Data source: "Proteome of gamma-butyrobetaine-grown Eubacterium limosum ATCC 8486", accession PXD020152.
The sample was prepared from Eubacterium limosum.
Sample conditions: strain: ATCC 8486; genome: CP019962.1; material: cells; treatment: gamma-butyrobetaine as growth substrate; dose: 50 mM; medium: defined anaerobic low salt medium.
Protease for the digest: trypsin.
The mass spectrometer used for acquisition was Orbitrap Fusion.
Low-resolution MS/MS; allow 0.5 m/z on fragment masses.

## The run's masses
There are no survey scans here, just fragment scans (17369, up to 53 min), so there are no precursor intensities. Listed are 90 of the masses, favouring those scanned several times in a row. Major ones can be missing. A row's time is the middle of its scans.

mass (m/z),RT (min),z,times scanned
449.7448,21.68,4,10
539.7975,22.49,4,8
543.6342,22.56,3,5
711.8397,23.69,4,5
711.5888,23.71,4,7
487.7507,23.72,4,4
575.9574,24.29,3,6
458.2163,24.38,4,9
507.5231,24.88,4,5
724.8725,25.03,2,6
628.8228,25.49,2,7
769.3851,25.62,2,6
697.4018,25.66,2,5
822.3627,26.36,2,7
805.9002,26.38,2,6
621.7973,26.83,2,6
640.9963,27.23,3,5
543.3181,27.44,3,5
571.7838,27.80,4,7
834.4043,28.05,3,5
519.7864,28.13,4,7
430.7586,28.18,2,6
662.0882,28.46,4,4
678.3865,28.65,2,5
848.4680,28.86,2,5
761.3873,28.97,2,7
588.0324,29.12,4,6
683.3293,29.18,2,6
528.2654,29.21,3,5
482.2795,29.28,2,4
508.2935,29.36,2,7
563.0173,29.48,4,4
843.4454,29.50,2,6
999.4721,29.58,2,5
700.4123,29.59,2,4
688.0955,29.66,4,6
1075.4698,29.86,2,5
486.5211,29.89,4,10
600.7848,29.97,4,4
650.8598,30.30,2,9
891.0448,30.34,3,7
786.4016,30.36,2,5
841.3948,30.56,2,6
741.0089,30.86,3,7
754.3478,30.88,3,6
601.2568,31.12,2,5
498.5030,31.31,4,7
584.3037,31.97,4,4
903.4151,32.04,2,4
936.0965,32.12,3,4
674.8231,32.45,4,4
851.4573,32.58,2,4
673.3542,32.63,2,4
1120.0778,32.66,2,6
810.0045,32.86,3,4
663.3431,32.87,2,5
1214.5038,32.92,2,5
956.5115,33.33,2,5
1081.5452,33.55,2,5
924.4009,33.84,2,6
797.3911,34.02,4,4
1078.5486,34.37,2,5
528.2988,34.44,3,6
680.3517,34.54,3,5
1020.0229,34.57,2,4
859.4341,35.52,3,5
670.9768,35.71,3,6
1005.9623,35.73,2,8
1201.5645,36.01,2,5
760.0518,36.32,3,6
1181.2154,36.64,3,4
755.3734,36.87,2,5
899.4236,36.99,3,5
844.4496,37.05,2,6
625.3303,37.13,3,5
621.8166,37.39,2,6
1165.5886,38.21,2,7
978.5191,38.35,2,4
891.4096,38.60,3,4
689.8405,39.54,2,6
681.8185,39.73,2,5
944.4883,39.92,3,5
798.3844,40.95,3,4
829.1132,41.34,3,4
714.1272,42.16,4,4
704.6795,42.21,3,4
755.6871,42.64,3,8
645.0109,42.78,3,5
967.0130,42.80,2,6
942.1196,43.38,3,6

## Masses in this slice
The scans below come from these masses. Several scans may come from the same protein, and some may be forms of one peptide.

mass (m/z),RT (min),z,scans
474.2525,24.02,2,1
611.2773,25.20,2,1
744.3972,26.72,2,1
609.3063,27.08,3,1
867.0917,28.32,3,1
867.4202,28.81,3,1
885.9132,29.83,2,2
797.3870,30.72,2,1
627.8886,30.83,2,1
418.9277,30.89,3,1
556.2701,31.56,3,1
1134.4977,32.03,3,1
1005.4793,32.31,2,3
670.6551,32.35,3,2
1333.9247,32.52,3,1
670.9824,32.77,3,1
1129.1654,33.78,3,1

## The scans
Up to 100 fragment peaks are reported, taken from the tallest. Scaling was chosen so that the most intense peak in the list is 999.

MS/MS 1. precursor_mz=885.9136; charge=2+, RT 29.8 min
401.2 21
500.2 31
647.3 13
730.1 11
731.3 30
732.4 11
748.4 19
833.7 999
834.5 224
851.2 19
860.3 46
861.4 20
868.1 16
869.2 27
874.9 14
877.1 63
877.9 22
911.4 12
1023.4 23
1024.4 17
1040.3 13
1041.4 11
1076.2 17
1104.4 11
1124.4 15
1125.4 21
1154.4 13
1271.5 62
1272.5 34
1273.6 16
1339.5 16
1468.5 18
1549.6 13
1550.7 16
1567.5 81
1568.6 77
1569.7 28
Rank 1: DVDAVFTYENGQEVGK
Conf.: secure
Source protein: G5 domain-containing protein (B2M23_10575, A0AAC9W3D7)
Interpreted peaks: {"401.2": "b(4)", "500.2": "b(5)", "731.3": "y(7)", "732.4": "y(7) isotope", "860.3": "y(8)", "861.4": "y(8) isotope", "1023.4": "y(9)", "1024.4": "y(9) isotope", "1040.3": "b(9)", "1041.4": "b(9) isotope", "1154.4": "b(10)", "1271.5": "y(11)", "1272.5": "y(11) isotope", "1339.5": "b(12)", "1468.5": "b(13)", "1549.6": "b(14)-H2O", "1567.5": "b(14)", "1568.6": "b(14) isotope"}

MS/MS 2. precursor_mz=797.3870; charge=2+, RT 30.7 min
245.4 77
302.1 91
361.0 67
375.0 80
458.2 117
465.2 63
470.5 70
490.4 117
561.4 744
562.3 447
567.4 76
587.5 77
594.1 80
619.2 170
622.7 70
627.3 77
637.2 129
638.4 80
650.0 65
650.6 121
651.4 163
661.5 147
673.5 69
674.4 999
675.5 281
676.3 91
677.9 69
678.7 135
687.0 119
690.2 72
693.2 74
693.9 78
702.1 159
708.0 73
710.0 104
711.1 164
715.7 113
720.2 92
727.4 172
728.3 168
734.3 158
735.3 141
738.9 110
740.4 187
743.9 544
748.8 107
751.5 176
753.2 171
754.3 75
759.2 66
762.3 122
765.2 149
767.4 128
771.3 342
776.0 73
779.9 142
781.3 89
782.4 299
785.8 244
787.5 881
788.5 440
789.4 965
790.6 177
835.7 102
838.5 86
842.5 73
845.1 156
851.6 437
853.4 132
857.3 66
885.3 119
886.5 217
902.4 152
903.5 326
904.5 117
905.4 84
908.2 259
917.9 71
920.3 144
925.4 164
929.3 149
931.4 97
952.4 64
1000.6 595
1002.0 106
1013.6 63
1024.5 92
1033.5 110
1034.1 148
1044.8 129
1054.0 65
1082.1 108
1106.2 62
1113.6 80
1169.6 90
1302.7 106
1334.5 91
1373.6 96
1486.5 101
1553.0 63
Rank 1: EYGN[+0.9840]ENVIIADDIK
Conf.: probable
Source protein: G5 domain-containing protein (B2M23_10575, A0AAC9W3D7)
Interpreted peaks: {"465.2": "b(4)", "490.4": "y(4)", "561.4": "y(5)", "594.1": "b(5)", "651.4": "y(12)++", "674.4": "y(6)", "675.5": "y(6) isotope", "690.2": "b(6)-H2O", "787.5": "y(7)", "886.5": "y(8)", "902.4": "b(8)-H2O", "920.3": "b(8)", "1000.6": "y(9)", "1033.5": "b(9)", "1334.5": "b(12)"}

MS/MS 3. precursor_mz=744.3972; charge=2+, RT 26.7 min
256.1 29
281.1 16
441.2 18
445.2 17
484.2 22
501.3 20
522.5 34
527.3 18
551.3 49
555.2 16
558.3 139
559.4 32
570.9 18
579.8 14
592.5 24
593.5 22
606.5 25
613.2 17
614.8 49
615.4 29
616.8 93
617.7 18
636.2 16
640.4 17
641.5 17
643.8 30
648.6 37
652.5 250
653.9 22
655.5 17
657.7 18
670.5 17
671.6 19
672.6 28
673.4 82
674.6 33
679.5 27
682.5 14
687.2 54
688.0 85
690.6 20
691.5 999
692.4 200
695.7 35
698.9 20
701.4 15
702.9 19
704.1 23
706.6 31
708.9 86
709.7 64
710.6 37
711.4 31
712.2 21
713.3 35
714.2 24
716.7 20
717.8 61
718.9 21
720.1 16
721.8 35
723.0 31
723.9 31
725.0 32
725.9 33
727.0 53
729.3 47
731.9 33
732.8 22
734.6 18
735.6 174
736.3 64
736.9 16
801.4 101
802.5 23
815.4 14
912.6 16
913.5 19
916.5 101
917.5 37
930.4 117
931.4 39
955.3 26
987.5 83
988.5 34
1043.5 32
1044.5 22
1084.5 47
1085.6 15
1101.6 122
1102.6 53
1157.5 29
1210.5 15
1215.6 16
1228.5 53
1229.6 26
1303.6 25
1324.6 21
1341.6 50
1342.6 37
Rank 1: LAAMNADKDLNALK
Conf.: secure
Source protein: G5 domain-containing protein (B2M23_10575, A0AAC9W3D7)
Interpreted peaks: {"256.1": "b(3)", "484.2": "b(5)-NH3", "501.3": "b(5)", "551.3": "y(10)++", "558.3": "y(5)", "559.4": "y(5) isotope", "616.8": "y(11)++", "652.5": "y(12)++", "673.4": "y(6)", "674.6": "y(6) isotope", "687.2": "b(7)", "688.0": "y(13)++", "735.6": "precursor-H2O++", "801.4": "y(7)", "802.5": "y(7) isotope", "815.4": "b(8)", "916.5": "y(8)", "917.5": "y(8) isotope", "930.4": "b(9)", "931.4": "b(9) isotope", "987.5": "y(9)", "988.5": "y(9) isotope", "1043.5": "b(10)", "1044.5": "b(10) isotope", "1084.5": "y(10)-NH3", "1085.6": "y(10)-NH3 isotope", "1101.6": "y(10)", "1102.6": "y(10) isotope", "1157.5": "b(11)", "1228.5": "b(12)", "1229.6": "b(12) isotope", "1303.6": "y(12)", "1324.6": "b(13)-NH3", "1341.6": "b(13)", "1342.6": "b(13) isotope"}

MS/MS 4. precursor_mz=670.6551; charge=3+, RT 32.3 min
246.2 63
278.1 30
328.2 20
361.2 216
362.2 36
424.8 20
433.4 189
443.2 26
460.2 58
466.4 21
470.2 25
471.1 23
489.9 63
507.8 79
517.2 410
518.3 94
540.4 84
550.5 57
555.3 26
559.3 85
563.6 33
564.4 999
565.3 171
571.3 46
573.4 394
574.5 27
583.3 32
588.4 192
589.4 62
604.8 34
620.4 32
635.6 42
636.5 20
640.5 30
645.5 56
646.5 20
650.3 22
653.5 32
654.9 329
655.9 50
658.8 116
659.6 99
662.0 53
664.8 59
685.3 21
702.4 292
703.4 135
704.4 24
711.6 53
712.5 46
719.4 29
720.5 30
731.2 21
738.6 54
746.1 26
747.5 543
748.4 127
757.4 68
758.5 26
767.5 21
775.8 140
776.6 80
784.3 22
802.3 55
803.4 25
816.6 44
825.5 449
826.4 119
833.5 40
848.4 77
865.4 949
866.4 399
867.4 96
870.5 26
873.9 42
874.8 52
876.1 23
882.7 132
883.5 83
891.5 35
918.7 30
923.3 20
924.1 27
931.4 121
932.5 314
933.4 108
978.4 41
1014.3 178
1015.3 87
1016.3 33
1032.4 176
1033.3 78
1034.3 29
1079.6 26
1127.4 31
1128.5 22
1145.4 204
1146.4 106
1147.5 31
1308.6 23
Rank 1: LDVDQC[+57.0215]AETIYNAGVDVK
Conf.: secure
Source protein: G5 domain-containing protein (B2M23_10575, A0AAC9W3D7)
Interpreted peaks: {"246.2": "y(2)", "328.2": "b(3)", "361.2": "y(3)", "362.2": "y(3) isotope", "433.4": "y(8)++", "460.2": "y(4)", "517.2": "y(5)", "518.3": "y(5) isotope", "540.4": "y(10)++", "564.4": "b(10)-H2O++", "573.4": "b(10)++", "588.4": "y(6)", "589.4": "y(6) isotope", "604.8": "y(11)++", "640.5": "y(12)++", "654.9": "b(11)++", "685.3": "y(7)-NH3", "702.4": "y(7)", "703.4": "y(7) isotope", "720.5": "y(13)++", "731.2": "b(6)", "747.5": "b(13)++", "802.3": "b(7)", "803.4": "b(7) isotope", "825.5": "b(15)++", "848.4": "y(8)-NH3", "865.4": "y(8)", "866.4": "y(8) isotope", "891.5": "y(16)++", "931.4": "b(8)", "932.5": "b(17)++", "978.4": "y(9)", "1014.3": "b(9)-H2O", "1015.3": "b(9)-H2O isotope", "1032.4": "b(9)", "1033.3": "b(9) isotope", "1079.6": "y(10)", "1127.4": "b(10)-H2O", "1145.4": "b(10)", "1146.4": "b(10) isotope", "1308.6": "b(11)"}

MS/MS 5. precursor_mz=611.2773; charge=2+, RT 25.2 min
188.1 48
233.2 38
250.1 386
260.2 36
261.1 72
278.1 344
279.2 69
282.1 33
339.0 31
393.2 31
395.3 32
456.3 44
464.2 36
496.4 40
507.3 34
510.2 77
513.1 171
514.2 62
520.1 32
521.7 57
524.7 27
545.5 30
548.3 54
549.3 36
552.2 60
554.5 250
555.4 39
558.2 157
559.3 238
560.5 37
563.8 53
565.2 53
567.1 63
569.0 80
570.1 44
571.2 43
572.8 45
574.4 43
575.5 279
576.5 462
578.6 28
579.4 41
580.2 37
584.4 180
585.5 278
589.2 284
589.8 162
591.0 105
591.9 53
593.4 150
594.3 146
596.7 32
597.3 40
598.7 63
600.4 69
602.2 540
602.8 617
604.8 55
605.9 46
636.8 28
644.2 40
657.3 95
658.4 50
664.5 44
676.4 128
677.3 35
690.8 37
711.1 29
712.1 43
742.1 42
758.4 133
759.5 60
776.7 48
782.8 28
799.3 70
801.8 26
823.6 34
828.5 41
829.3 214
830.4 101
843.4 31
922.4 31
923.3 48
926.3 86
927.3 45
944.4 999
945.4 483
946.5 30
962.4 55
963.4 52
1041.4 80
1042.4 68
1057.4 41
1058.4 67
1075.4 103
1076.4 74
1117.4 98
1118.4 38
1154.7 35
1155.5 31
Rank 1: NYDATM[+15.9949]SYLK
Conf.: secure
Source protein: G5 domain-containing protein (B2M23_10575, A0AAC9W3D7)
Interpreted peaks: {"250.1": "a(2)", "261.1": "b(2)-NH3", "278.1": "b(2)", "393.2": "b(3)", "464.2": "b(4)", "554.5": "y(9)++", "565.2": "b(5)", "602.2": "precursor-H2O++", "657.3": "y(5)", "658.4": "y(5) isotope", "758.4": "y(6)", "759.5": "y(6) isotope", "799.3": "b(7)", "829.3": "y(7)", "830.4": "y(7) isotope", "944.4": "y(8)", "945.4": "y(8) isotope", "962.4": "b(8)", "1057.4": "b(9)-H2O", "1058.4": "b(9)-NH3", "1075.4": "b(9)", "1076.4": "b(9) isotope"}

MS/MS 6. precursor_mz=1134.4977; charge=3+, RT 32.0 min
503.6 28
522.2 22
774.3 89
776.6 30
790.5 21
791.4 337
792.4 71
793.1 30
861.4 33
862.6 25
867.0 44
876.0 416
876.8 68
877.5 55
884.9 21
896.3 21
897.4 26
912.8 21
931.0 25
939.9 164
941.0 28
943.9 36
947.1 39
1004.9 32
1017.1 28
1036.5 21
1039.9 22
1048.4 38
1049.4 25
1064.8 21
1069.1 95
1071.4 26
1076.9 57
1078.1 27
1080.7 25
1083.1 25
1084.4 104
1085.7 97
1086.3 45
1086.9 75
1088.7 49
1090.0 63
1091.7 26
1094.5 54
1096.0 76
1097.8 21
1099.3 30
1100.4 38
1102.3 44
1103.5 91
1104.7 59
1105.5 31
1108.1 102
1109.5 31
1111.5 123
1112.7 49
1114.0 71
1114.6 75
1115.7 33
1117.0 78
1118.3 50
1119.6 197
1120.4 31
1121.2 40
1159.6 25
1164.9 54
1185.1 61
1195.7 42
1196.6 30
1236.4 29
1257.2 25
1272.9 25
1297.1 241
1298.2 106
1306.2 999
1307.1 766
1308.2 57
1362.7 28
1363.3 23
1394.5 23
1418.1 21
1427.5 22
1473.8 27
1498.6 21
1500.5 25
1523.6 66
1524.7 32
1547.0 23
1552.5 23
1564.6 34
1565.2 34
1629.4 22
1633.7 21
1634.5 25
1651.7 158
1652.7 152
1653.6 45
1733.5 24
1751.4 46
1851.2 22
Rank 1: QYQEEIPFETEEQPTDELM[+15.9949]TGEEEEVQK
Conf.: secure
Source protein: G5 domain-containing protein (B2M23_10575, A0AAC9W3D7)
Interpreted peaks: {"774.3": "b(6)-NH3", "791.4": "b(6)", "792.4": "b(6) isotope", "876.0": "y(15)++", "939.9": "y(16)++", "1048.4": "y(9)", "1049.4": "y(9) isotope", "1069.1": "y(18)++", "1119.6": "y(19)++", "1195.7": "y(10)", "1196.6": "y(10) isotope", "1297.1": "y(22)-H2O++", "1306.2": "y(22)++", "1362.7": "y(23)++", "1394.5": "b(11)", "1523.6": "b(12)", "1524.7": "b(12) isotope", "1633.7": "b(13)-H2O", "1651.7": "b(13)", "1652.7": "b(13) isotope"}

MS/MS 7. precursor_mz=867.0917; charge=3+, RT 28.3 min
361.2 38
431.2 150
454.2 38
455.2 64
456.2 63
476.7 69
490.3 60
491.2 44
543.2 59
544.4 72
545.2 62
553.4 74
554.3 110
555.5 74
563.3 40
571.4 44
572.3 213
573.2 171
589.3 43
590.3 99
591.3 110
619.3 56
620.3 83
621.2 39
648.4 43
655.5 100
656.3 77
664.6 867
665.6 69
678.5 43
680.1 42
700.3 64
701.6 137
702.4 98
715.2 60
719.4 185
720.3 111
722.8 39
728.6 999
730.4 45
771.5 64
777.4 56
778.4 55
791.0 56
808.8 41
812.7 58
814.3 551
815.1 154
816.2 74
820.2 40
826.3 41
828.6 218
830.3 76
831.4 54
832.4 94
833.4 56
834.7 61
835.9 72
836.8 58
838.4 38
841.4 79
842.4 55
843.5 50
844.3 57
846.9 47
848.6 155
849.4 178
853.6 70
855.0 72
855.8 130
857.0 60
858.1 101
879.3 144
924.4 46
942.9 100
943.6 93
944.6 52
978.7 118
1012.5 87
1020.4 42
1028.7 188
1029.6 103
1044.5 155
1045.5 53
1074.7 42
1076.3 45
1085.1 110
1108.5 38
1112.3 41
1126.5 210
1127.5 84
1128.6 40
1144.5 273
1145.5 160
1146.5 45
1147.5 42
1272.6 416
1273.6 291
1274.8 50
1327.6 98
Rank 1: EGNEITAQTTVQPGETDGNLIAANR
Conf.: secure
Source protein: G5 domain-containing protein (B2M23_10575, A0AAC9W3D7)
Interpreted peaks: {"431.2": "y(4)", "543.2": "b(5)", "544.4": "y(5)", "655.5": "y(13)-H2O++", "664.6": "y(13)++", "715.2": "b(7)", "719.4": "y(14)-H2O++", "728.6": "y(14)++", "771.5": "y(7)", "826.3": "b(8)-NH3", "879.3": "y(17)++", "942.9": "y(18)++", "943.6": "y(9)", "978.7": "y(19)++", "1028.7": "b(20)++", "1044.5": "y(10)", "1085.1": "b(21)++", "1126.5": "b(11)-H2O", "1144.5": "b(11)", "1145.5": "b(11) isotope", "1272.6": "b(12)", "1273.6": "b(12) isotope", "1327.6": "y(13)"}

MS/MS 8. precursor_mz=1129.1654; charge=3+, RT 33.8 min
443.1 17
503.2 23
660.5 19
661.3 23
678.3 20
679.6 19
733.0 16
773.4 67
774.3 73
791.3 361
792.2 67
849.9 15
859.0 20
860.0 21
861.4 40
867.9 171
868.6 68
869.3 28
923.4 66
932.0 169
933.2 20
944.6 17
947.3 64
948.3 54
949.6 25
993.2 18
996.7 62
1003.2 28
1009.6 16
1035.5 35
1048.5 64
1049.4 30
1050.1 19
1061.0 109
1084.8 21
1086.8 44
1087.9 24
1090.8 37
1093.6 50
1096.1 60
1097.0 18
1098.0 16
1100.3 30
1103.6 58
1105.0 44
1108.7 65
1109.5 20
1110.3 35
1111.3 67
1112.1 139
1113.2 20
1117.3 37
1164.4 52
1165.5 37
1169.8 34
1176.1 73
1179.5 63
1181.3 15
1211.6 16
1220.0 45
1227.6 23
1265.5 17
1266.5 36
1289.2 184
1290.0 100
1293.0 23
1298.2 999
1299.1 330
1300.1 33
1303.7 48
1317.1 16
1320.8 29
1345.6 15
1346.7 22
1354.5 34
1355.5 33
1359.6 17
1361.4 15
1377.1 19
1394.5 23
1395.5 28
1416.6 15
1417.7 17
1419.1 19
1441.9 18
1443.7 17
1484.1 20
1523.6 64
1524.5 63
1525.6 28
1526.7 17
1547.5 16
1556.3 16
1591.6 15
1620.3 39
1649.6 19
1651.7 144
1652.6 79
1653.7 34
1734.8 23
Against scan 6, the neutral mass is about 16.00 Da lighter. The peaks in common include scan 6's b(6), b(11), b(12), b(13) and y(9). Shifted by that mass, divided by the ion's charge: scan 6's y(10) to 1179.5, y(15)++ to 867.9, y(16)++ to 932.0, y(18)++ to 1061.0, y(22)++ to 1298.2.
Rank 1: QYQEEIPFETEEQPTDELMTGEEEEVQK
Conf.: secure
Source protein: G5 domain-containing protein (B2M23_10575, A0AAC9W3D7)
Interpreted peaks: {"503.2": "y(4)", "661.3": "b(5)-NH3", "773.4": "b(6)-H2O", "774.3": "b(6)-NH3", "791.3": "b(6)", "792.2": "b(6) isotope", "867.9": "y(15)++", "932.0": "y(16)++", "947.3": "y(8)", "1035.5": "b(8)", "1048.5": "y(9)", "1049.4": "y(9) isotope", "1061.0": "y(18)++", "1164.4": "b(9)", "1165.5": "b(9) isotope", "1176.1": "y(20)++", "1179.5": "y(10)", "1220.0": "b(20)++", "1289.2": "y(22)-H2O++", "1298.2": "y(22)++", "1354.5": "y(23)++", "1394.5": "b(11)", "1523.6": "b(12)", "1524.5": "b(12) isotope", "1651.7": "b(13)", "1652.6": "b(13) isotope", "1734.8": "y(15)"}

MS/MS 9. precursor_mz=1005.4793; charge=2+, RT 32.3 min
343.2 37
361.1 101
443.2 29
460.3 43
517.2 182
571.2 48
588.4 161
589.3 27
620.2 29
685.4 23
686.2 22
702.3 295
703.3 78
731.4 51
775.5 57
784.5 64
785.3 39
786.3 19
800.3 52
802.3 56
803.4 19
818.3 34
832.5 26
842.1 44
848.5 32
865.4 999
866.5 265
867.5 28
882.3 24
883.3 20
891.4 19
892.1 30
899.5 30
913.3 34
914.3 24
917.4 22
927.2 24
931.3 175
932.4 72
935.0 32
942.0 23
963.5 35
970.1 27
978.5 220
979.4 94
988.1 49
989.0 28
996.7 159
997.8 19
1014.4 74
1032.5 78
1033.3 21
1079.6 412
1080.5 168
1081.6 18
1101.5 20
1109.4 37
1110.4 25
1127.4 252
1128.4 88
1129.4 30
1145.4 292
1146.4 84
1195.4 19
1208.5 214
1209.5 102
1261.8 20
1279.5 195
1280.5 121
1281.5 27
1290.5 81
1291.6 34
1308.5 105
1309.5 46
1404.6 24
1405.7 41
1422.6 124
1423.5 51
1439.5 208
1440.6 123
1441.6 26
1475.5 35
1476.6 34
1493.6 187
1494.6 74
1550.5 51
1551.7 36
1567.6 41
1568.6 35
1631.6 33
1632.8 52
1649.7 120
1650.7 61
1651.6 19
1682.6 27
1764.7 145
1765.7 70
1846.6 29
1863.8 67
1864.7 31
Same neutral mass as scan 4, at another charge and at about the same time. Shared peaks include that scan's y(3), y(4), y(5), y(6), y(7), y(8), y(9) and y(10).
Rank 1: LDVDQC[+57.0215]AETIYNAGVDVK
Conf.: secure
Source protein: G5 domain-containing protein (B2M23_10575, A0AAC9W3D7)
Interpreted peaks: {"361.1": "y(3)", "460.3": "y(4)", "517.2": "y(5)", "588.4": "y(6)", "589.3": "y(6) isotope", "702.3": "y(7)", "802.3": "b(7)", "803.4": "b(7) isotope", "865.4": "y(8)", "866.5": "y(8) isotope", "913.3": "b(8)-H2O", "931.3": "b(8)", "932.4": "b(8) isotope", "978.5": "y(9)", "979.4": "y(9) isotope", "996.7": "precursor-H2O++", "1014.4": "b(9)-H2O", "1032.5": "b(9)", "1033.3": "b(9) isotope", "1079.6": "y(10)", "1080.5": "y(10) isotope", "1127.4": "b(10)-H2O", "1145.4": "b(10)", "1146.4": "b(10) isotope", "1208.5": "y(11)", "1209.5": "y(11) isotope", "1279.5": "y(12)", "1280.5": "y(12) isotope", "1290.5": "b(11)-H2O", "1308.5": "b(11)", "1309.5": "b(11) isotope", "1404.6": "b(12)-H2O", "1422.6": "b(12)", "1423.5": "b(12) isotope", "1439.5": "y(13)", "1440.6": "y(13) isotope", "1475.5": "b(13)-H2O", "1493.6": "b(13)", "1494.6": "b(13) isotope", "1550.5": "b(14)", "1551.7": "b(14) isotope", "1567.6": "y(14)", "1568.6": "y(14) isotope", "1631.6": "b(15)-H2O", "1649.7": "b(15)", "1650.7": "b(15) isotope", "1682.6": "y(15)", "1764.7": "b(16)", "1765.7": "b(16) isotope", "1863.8": "b(17)", "1864.7": "b(17) isotope"}

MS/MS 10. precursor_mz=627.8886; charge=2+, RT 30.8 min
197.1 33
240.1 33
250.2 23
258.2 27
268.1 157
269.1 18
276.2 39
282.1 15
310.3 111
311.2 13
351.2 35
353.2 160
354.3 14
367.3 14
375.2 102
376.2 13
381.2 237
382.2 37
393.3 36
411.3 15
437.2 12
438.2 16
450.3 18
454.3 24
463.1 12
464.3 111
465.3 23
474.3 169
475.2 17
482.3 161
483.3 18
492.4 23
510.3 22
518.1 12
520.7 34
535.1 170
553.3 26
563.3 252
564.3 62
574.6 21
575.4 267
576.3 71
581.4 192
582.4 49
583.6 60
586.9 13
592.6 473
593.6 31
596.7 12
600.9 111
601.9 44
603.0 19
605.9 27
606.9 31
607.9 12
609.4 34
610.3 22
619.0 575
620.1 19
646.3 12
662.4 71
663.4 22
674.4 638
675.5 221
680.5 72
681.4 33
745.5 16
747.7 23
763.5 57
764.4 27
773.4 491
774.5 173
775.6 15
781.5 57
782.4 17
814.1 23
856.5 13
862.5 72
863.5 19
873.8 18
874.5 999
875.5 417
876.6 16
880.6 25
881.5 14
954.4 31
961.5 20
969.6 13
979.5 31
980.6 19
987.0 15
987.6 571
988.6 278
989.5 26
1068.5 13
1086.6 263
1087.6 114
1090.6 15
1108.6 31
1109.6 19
Rank 1: APVLTVVTVVEK
Conf.: secure
Source protein: G5 domain-containing protein (B2M23_10575, A0AAC9W3D7)
Interpreted peaks: {"240.1": "a(3)", "250.2": "b(3)-H2O", "258.2": "y(2)-H2O", "268.1": "b(3)", "276.2": "y(2)", "353.2": "a(4)", "375.2": "y(3)", "376.2": "y(3) isotope", "381.2": "b(4)", "382.2": "b(4) isotope", "454.3": "a(5)", "464.3": "b(5)-H2O", "474.3": "y(4)", "475.2": "y(4) isotope", "482.3": "b(5)", "483.3": "b(5) isotope", "553.3": "a(6)", "563.3": "b(6)-H2O", "564.3": "b(6)-H2O isotope", "575.4": "y(5)", "576.3": "y(5) isotope", "581.4": "b(6)", "582.4": "b(6) isotope", "592.6": "y(11)++", "619.0": "precursor-H2O++", "662.4": "b(7)-H2O", "663.4": "b(7)-H2O isotope", "674.4": "y(6)", "675.5": "y(6) isotope", "680.5": "b(7)", "681.4": "b(7) isotope", "763.5": "b(8)-H2O", "764.4": "b(8)-H2O isotope", "773.4": "y(7)", "774.5": "y(7) isotope", "781.5": "b(8)", "782.4": "b(8) isotope", "862.5": "b(9)-H2O", "863.5": "b(9)-H2O isotope", "874.5": "y(8)", "875.5": "y(8) isotope", "880.6": "b(9)", "881.5": "b(9) isotope", "979.5": "b(10)", "980.6": "b(10) isotope", "987.6": "y(9)", "988.6": "y(9) isotope", "1086.6": "y(10)", "1087.6": "y(10) isotope", "1108.6": "b(11)", "1109.6": "b(11) isotope"}

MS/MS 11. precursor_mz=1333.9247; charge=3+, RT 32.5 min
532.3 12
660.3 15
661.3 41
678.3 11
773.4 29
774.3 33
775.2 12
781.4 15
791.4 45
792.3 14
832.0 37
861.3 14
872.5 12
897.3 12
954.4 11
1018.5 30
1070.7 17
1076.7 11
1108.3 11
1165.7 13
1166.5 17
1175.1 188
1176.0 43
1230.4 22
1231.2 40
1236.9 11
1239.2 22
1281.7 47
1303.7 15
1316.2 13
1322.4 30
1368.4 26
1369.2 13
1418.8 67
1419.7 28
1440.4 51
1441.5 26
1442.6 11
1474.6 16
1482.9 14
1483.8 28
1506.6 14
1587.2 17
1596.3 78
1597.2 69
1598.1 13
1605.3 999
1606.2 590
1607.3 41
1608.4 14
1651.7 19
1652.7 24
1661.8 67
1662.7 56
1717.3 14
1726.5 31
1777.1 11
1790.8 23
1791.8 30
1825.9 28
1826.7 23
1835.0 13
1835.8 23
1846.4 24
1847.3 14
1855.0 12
Relative to scan 8, the neutral mass is about 614.28 Da heavier. The peaks in common include scan 8's b(6). Moved by the same mass, divided by the ion's charge: that scan's y(15)++ to 1175.1 (y(21)++ here), y(16)++ to 1239.2 (y(22)++ here), y(22)++ to 1605.3 (y(28)++ here), y(23)++ to 1661.8 (y(29)++ here).
Rank 1: QYQEEIPFETEEQPTDELMTGEEEEVQKGEN[+0.9840]GQK
Conf.: favoured
Source protein: G5 domain-containing protein (B2M23_10575, A0AAC9W3D7), if the peptide is right
Interpreted peaks: {"661.3": "b(5)-NH3", "773.4": "b(6)-H2O", "774.3": "b(6)-NH3", "775.2": "b(6)-NH3 isotope", "791.4": "b(6)", "792.3": "b(6) isotope", "832.0": "y(15)++", "1175.1": "y(21)++", "1239.2": "y(22)++", "1418.8": "y(25)++", "1596.3": "y(28)-H2O++", "1605.3": "y(28)++", "1652.7": "y(29)-H2O++", "1661.8": "y(29)++", "1726.5": "y(30)++", "1790.8": "y(31)++", "1825.9": "b(31)-H2O++"}

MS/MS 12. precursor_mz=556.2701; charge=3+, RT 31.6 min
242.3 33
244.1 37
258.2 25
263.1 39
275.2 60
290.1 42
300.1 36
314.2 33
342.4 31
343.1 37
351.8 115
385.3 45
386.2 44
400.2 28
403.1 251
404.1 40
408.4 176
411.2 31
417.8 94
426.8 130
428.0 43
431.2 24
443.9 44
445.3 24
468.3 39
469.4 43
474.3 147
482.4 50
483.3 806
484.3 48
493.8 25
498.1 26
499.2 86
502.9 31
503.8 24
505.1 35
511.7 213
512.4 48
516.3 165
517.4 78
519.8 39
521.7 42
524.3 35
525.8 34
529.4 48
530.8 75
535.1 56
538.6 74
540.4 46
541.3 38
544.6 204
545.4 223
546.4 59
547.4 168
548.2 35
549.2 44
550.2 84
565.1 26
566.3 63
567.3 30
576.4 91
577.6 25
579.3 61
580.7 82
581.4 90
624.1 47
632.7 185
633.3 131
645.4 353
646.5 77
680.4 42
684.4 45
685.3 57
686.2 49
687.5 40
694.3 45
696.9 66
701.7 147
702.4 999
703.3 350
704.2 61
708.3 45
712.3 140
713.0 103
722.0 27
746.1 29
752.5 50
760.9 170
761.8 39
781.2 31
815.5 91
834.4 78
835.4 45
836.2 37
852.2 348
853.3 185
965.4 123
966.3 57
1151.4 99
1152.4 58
Rank 1: DQSTFDSALGELQQK
Conf.: secure
Source protein: G5 domain-containing protein (B2M23_10575, A0AAC9W3D7)
Interpreted peaks: {"244.1": "b(2)", "275.2": "y(2)", "351.8": "y(6)++", "403.1": "y(3)", "404.1": "y(3) isotope", "408.4": "y(7)++", "417.8": "b(8)-H2O++", "426.8": "b(8)++", "474.3": "b(9)-H2O++", "483.3": "b(9)++", "499.2": "y(4)-NH3", "511.7": "b(10)++", "516.3": "y(4)", "544.6": "y(10)++", "576.4": "b(11)++", "579.3": "b(5)", "632.7": "b(12)++", "645.4": "y(5)", "646.5": "y(5) isotope", "694.3": "b(6)", "702.4": "y(6)", "703.3": "y(6) isotope", "712.3": "y(13)++", "760.9": "b(14)++", "781.2": "b(7)", "815.5": "y(7)", "852.2": "b(8)", "853.3": "b(8) isotope", "965.4": "b(9)", "966.3": "b(9) isotope", "1151.4": "b(11)", "1152.4": "b(11) isotope"}

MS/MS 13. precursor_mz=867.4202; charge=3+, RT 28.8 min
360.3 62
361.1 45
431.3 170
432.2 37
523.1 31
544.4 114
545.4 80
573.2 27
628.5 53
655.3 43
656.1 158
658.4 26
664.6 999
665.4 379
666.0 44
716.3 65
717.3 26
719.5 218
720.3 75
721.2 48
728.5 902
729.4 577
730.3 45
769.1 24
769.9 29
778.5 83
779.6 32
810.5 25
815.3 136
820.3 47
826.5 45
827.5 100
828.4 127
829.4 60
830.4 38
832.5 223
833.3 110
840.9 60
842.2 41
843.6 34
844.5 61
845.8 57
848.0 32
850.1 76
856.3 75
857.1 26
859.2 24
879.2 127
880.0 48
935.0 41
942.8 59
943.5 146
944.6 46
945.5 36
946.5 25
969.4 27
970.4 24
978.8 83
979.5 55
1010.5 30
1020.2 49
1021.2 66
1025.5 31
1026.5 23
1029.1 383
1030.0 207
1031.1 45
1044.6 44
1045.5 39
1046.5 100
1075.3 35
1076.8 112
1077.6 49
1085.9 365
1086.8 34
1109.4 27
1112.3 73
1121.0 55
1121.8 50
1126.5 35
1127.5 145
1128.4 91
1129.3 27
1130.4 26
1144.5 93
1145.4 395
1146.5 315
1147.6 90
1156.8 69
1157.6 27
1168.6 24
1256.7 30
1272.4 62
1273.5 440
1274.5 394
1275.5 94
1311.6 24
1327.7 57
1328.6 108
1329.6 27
Relative to scan 7, this peptide measures about 0.99 Da heavier. Recurring here: scan 7's y(5), y(9), y(10), y(13), y(13)++, y(14)++, y(17)++ and y(19)++.
Rank 1: EGN[+0.9840]EITAQTTVQPGETDGNLIAANR
Conf.: probable
Source protein: G5 domain-containing protein (B2M23_10575, A0AAC9W3D7)
Interpreted peaks: {"360.3": "y(3)", "431.3": "y(4) or b(4)", "544.4": "y(5)", "664.6": "y(13)++", "716.3": "b(7)", "717.3": "b(7) isotope", "719.5": "y(14)-H2O++", "728.5": "y(14)++", "827.5": "b(8)-NH3", "828.4": "y(8) or y(16)++", "844.5": "b(8)", "879.2": "y(17)++", "943.5": "y(9)", "944.6": "y(9) isotope", "978.8": "y(19)++", "1029.1": "y(20)++ or b(20)++", "1044.6": "y(10)", "1046.5": "b(10)", "1076.8": "b(21)-H2O++ or y(21)-H2O++", "1085.9": "y(21)++ or b(21)++", "1127.5": "b(11)-H2O", "1128.4": "b(11)-H2O isotope", "1145.4": "b(11)", "1146.5": "b(11) isotope", "1273.5": "b(12)", "1274.5": "b(12) isotope", "1327.7": "y(13)"}

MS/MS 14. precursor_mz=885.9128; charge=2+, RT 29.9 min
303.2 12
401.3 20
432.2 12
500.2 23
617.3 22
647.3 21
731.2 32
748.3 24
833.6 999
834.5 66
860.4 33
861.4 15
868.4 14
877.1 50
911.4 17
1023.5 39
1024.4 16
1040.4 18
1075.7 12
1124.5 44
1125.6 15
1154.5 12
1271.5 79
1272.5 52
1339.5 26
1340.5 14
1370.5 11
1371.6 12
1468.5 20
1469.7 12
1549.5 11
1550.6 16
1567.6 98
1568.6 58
The same precursor as scan 1 and at about the same time. Recurring here: scan 1's b(10), b(12), b(13), b(14), y(7), y(8), y(9) and y(11).
Rank 1: DVDAVFTYENGQEVGK
Conf.: secure
Source protein: G5 domain-containing protein (B2M23_10575, A0AAC9W3D7)
Interpreted peaks: {"303.2": "y(3)", "401.3": "b(4)", "432.2": "y(4)", "500.2": "b(5)", "617.3": "y(6)", "647.3": "b(6)", "731.2": "y(7)", "748.3": "b(7)", "860.4": "y(8)", "861.4": "y(8) isotope", "877.1": "precursor-H2O++", "911.4": "b(8)", "1023.5": "y(9)", "1024.4": "y(9) isotope", "1040.4": "b(9)", "1124.5": "y(10)", "1125.6": "y(10) isotope", "1154.5": "b(10)", "1271.5": "y(11)", "1272.5": "y(11) isotope", "1339.5": "b(12)", "1340.5": "b(12) isotope", "1468.5": "b(13)", "1469.7": "b(13) isotope", "1567.6": "b(14)", "1568.6": "b(14) isotope"}

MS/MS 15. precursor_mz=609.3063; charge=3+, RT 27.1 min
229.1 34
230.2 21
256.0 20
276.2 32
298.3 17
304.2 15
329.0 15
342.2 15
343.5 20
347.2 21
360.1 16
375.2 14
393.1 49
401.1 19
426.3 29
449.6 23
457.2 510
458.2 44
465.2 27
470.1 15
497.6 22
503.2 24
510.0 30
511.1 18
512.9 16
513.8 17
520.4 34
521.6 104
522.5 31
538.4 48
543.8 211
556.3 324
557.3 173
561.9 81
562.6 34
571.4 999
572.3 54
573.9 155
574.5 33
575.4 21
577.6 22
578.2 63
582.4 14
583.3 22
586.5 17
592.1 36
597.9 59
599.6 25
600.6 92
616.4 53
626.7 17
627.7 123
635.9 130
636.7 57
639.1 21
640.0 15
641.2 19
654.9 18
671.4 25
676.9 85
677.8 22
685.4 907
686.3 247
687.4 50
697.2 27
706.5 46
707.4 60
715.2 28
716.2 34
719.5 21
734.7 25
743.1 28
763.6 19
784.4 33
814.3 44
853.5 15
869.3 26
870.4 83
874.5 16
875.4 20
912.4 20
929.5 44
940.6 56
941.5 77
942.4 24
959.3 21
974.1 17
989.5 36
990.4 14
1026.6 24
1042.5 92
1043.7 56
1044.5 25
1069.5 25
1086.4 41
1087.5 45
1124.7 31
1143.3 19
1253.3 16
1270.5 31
Rank 1: QNVTIDEQNVEVPNAR
Conf.: secure
Source protein: G5 domain-containing protein (B2M23_10575, A0AAC9W3D7)
Interpreted peaks: {"457.2": "y(4)", "458.2": "y(4) isotope", "521.6": "b(9)++", "556.3": "y(5) or b(5)", "571.4": "b(10)++", "578.2": "y(10)++", "635.9": "b(11)++ or y(11)++", "671.4": "b(6)", "685.4": "y(6)", "686.3": "y(6) isotope", "784.4": "y(7)", "1026.6": "y(9)", "1042.5": "b(9)", "1043.7": "b(9) isotope"}

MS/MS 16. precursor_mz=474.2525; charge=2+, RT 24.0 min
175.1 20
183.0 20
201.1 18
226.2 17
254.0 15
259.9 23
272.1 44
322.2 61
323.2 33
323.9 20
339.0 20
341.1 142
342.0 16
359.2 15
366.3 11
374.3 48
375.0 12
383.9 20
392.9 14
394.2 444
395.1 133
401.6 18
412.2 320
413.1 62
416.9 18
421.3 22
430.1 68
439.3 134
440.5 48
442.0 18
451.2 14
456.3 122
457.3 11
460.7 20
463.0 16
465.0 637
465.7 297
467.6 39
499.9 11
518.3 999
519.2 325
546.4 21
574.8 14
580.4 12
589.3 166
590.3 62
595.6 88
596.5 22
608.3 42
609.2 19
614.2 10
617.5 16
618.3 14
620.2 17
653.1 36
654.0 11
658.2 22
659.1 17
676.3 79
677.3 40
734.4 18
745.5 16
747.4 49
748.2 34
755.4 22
Rank 1: EAASAPVFR
Conf.: secure
Source protein: G5 domain-containing protein (B2M23_10575, A0AAC9W3D7)
Interpreted peaks: {"183.0": "b(2)-H2O", "272.1": "b(3)", "322.2": "y(2)", "341.1": "b(4)-H2O", "374.3": "y(7)++", "412.2": "b(5)-H2O", "413.1": "b(5)-H2O isotope", "421.3": "y(3)", "430.1": "b(5)", "465.0": "precursor-H2O++", "518.3": "y(4)", "519.2": "y(4) isotope", "589.3": "y(5)", "590.3": "y(5) isotope", "608.3": "b(7)-H2O", "609.2": "b(7)-H2O isotope", "658.2": "y(6)-H2O", "676.3": "y(6)", "677.3": "y(6) isotope", "747.4": "y(7)", "755.4": "b(8)-H2O"}

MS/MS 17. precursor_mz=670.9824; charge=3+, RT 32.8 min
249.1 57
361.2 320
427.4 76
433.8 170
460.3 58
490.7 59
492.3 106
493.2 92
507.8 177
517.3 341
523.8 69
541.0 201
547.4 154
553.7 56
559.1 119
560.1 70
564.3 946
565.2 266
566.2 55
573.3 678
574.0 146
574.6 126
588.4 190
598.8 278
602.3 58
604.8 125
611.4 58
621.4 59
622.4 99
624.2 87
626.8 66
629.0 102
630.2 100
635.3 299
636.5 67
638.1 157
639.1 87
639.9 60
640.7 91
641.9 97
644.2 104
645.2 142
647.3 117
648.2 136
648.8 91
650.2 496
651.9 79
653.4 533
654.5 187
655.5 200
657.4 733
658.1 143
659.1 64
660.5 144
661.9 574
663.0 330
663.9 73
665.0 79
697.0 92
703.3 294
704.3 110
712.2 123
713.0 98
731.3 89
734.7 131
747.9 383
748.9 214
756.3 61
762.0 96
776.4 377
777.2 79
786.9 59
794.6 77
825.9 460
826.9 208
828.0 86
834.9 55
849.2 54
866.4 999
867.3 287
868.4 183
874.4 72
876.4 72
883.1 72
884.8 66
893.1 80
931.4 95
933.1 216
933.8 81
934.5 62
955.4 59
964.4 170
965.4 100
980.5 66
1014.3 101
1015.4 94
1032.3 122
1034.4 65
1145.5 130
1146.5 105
Relative to scan 9, this peptide measures about 0.98 Da heavier. The peaks in common include that scan's b(8), b(9), b(10), y(3), y(4), y(5) and y(6).
Rank 1: LDVDQC[+57.0215]AETIYN[+0.9840]AGVDVK
Conf.: secure
Source protein: G5 domain-containing protein (B2M23_10575, A0AAC9W3D7)
Interpreted peaks: {"361.2": "y(3)", "433.8": "y(8)++", "460.3": "y(4)", "507.8": "b(9)-H2O++", "517.3": "y(5)", "541.0": "y(10)++", "564.3": "b(10)-H2O++", "573.3": "b(10)++", "588.4": "y(6)", "640.7": "y(12)++", "731.3": "b(6)", "747.9": "b(13)++", "776.4": "b(14)++", "825.9": "b(15)++", "866.4": "y(8)", "867.3": "y(8) isotope", "874.4": "b(16)-H2O++", "931.4": "b(8)", "933.1": "b(17)++", "1032.3": "b(9)", "1145.5": "b(10)", "1146.5": "b(10) isotope"}

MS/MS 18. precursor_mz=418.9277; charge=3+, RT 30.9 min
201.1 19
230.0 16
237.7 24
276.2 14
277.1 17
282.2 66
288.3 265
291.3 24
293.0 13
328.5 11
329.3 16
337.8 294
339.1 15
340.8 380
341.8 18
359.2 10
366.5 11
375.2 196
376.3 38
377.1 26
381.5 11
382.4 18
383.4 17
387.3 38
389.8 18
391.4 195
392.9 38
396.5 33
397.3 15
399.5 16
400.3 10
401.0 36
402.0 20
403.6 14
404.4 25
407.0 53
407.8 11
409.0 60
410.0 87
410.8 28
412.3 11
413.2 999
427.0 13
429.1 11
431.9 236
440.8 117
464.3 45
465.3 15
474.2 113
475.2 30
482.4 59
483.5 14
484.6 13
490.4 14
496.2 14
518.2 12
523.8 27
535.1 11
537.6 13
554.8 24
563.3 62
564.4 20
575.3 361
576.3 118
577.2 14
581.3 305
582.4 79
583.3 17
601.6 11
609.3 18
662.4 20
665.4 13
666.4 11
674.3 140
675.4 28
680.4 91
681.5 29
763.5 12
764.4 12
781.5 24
Same neutral mass as scan 10, at another charge and at about the same time. Shared peaks include scan 10's b(5), b(6), b(7), b(8), y(3), y(4), y(5) and y(6).
Rank 1: APVLTVVTVVEK
Conf.: secure
Source protein: G5 domain-containing protein (B2M23_10575, A0AAC9W3D7)
Interpreted peaks: {"237.7": "y(4)++", "282.2": "b(6)-H2O++", "288.3": "y(5)++", "291.3": "b(6)++", "337.8": "y(6)++", "340.8": "b(7)++", "375.2": "y(3)", "376.3": "y(3) isotope", "387.3": "y(7)++", "391.4": "b(8)++", "413.2": "precursor-H2O+++", "431.9": "b(9)-H2O++", "440.8": "b(9)++", "464.3": "b(5)-H2O", "465.3": "b(5)-H2O isotope", "474.2": "y(4)", "475.2": "y(4) isotope", "482.4": "b(5)", "483.5": "b(5) isotope", "554.8": "b(11)++", "563.3": "b(6)-H2O", "564.4": "b(6)-H2O isotope", "575.3": "y(5)", "576.3": "y(5) isotope", "581.3": "b(6)", "582.4": "b(6) isotope", "674.3": "y(6)", "675.4": "y(6) isotope", "680.4": "b(7)", "681.5": "b(7) isotope", "781.5": "b(8)"}

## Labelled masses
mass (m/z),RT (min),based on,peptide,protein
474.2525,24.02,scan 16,EAASAPVFR,G5 domain-containing protein (A0AAC9W3D7)
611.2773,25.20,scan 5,NYDATM[+15.9949]SYLK,G5 domain-containing protein (A0AAC9W3D7)
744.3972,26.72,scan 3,LAAMNADKDLNALK,G5 domain-containing protein (A0AAC9W3D7)
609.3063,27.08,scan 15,QNVTIDEQNVEVPNAR,G5 domain-containing protein (A0AAC9W3D7)
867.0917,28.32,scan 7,EGNEITAQTTVQPGETDGNLIAANR,G5 domain-containing protein (A0AAC9W3D7)
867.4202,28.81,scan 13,EGN[+0.9840]EITAQTTVQPGETDGNLIAANR,G5 domain-containing protein (A0AAC9W3D7)
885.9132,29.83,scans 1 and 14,DVDAVFTYENGQEVGK,G5 domain-containing protein (A0AAC9W3D7)
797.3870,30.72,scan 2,EYGN[+0.9840]ENVIIADDIK,G5 domain-containing protein (A0AAC9W3D7)
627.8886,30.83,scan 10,APVLTVVTVVEK,G5 domain-containing protein (A0AAC9W3D7)
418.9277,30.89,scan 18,APVLTVVTVVEK,G5 domain-containing protein (A0AAC9W3D7)
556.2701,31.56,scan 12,DQSTFDSALGELQQK,G5 domain-containing protein (A0AAC9W3D7)
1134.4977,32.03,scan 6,QYQEEIPFETEEQPTDELM[+15.9949]TGEEEEVQK,G5 domain-containing protein (A0AAC9W3D7)
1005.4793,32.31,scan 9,LDVDQC[+57.0215]AETIYNAGVDVK,G5 domain-containing protein (A0AAC9W3D7)
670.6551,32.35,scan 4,LDVDQC[+57.0215]AETIYNAGVDVK,G5 domain-containing protein (A0AAC9W3D7)
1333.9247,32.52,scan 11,QYQEEIPFETEEQPTDELMTGEEEEVQKGEN[+0.9840]GQK (uncertain),"G5 domain-containing protein (A0AAC9W3D7), if the peptide is right"
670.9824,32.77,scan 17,LDVDQC[+57.0215]AETIYN[+0.9840]AGVDVK,G5 domain-containing protein (A0AAC9W3D7)
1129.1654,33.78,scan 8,QYQEEIPFETEEQPTDELMTGEEEEVQK,G5 domain-containing protein (A0AAC9W3D7)

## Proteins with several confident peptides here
- Scans 1, 2, 3, 4, 5, 6, 7, 8, 9, 10, 12, 13, 14, 15, 16, 17 and 18: 11 peptides of G5 domain-containing protein (B2M23_10575, A0AAC9W3D7). These scans cover residues 75-89, 93-106, 117-134, 182-232, 239-252, 263-302, 309-324 and 346-354 of its 492 residues. Scan 11 may belong here too.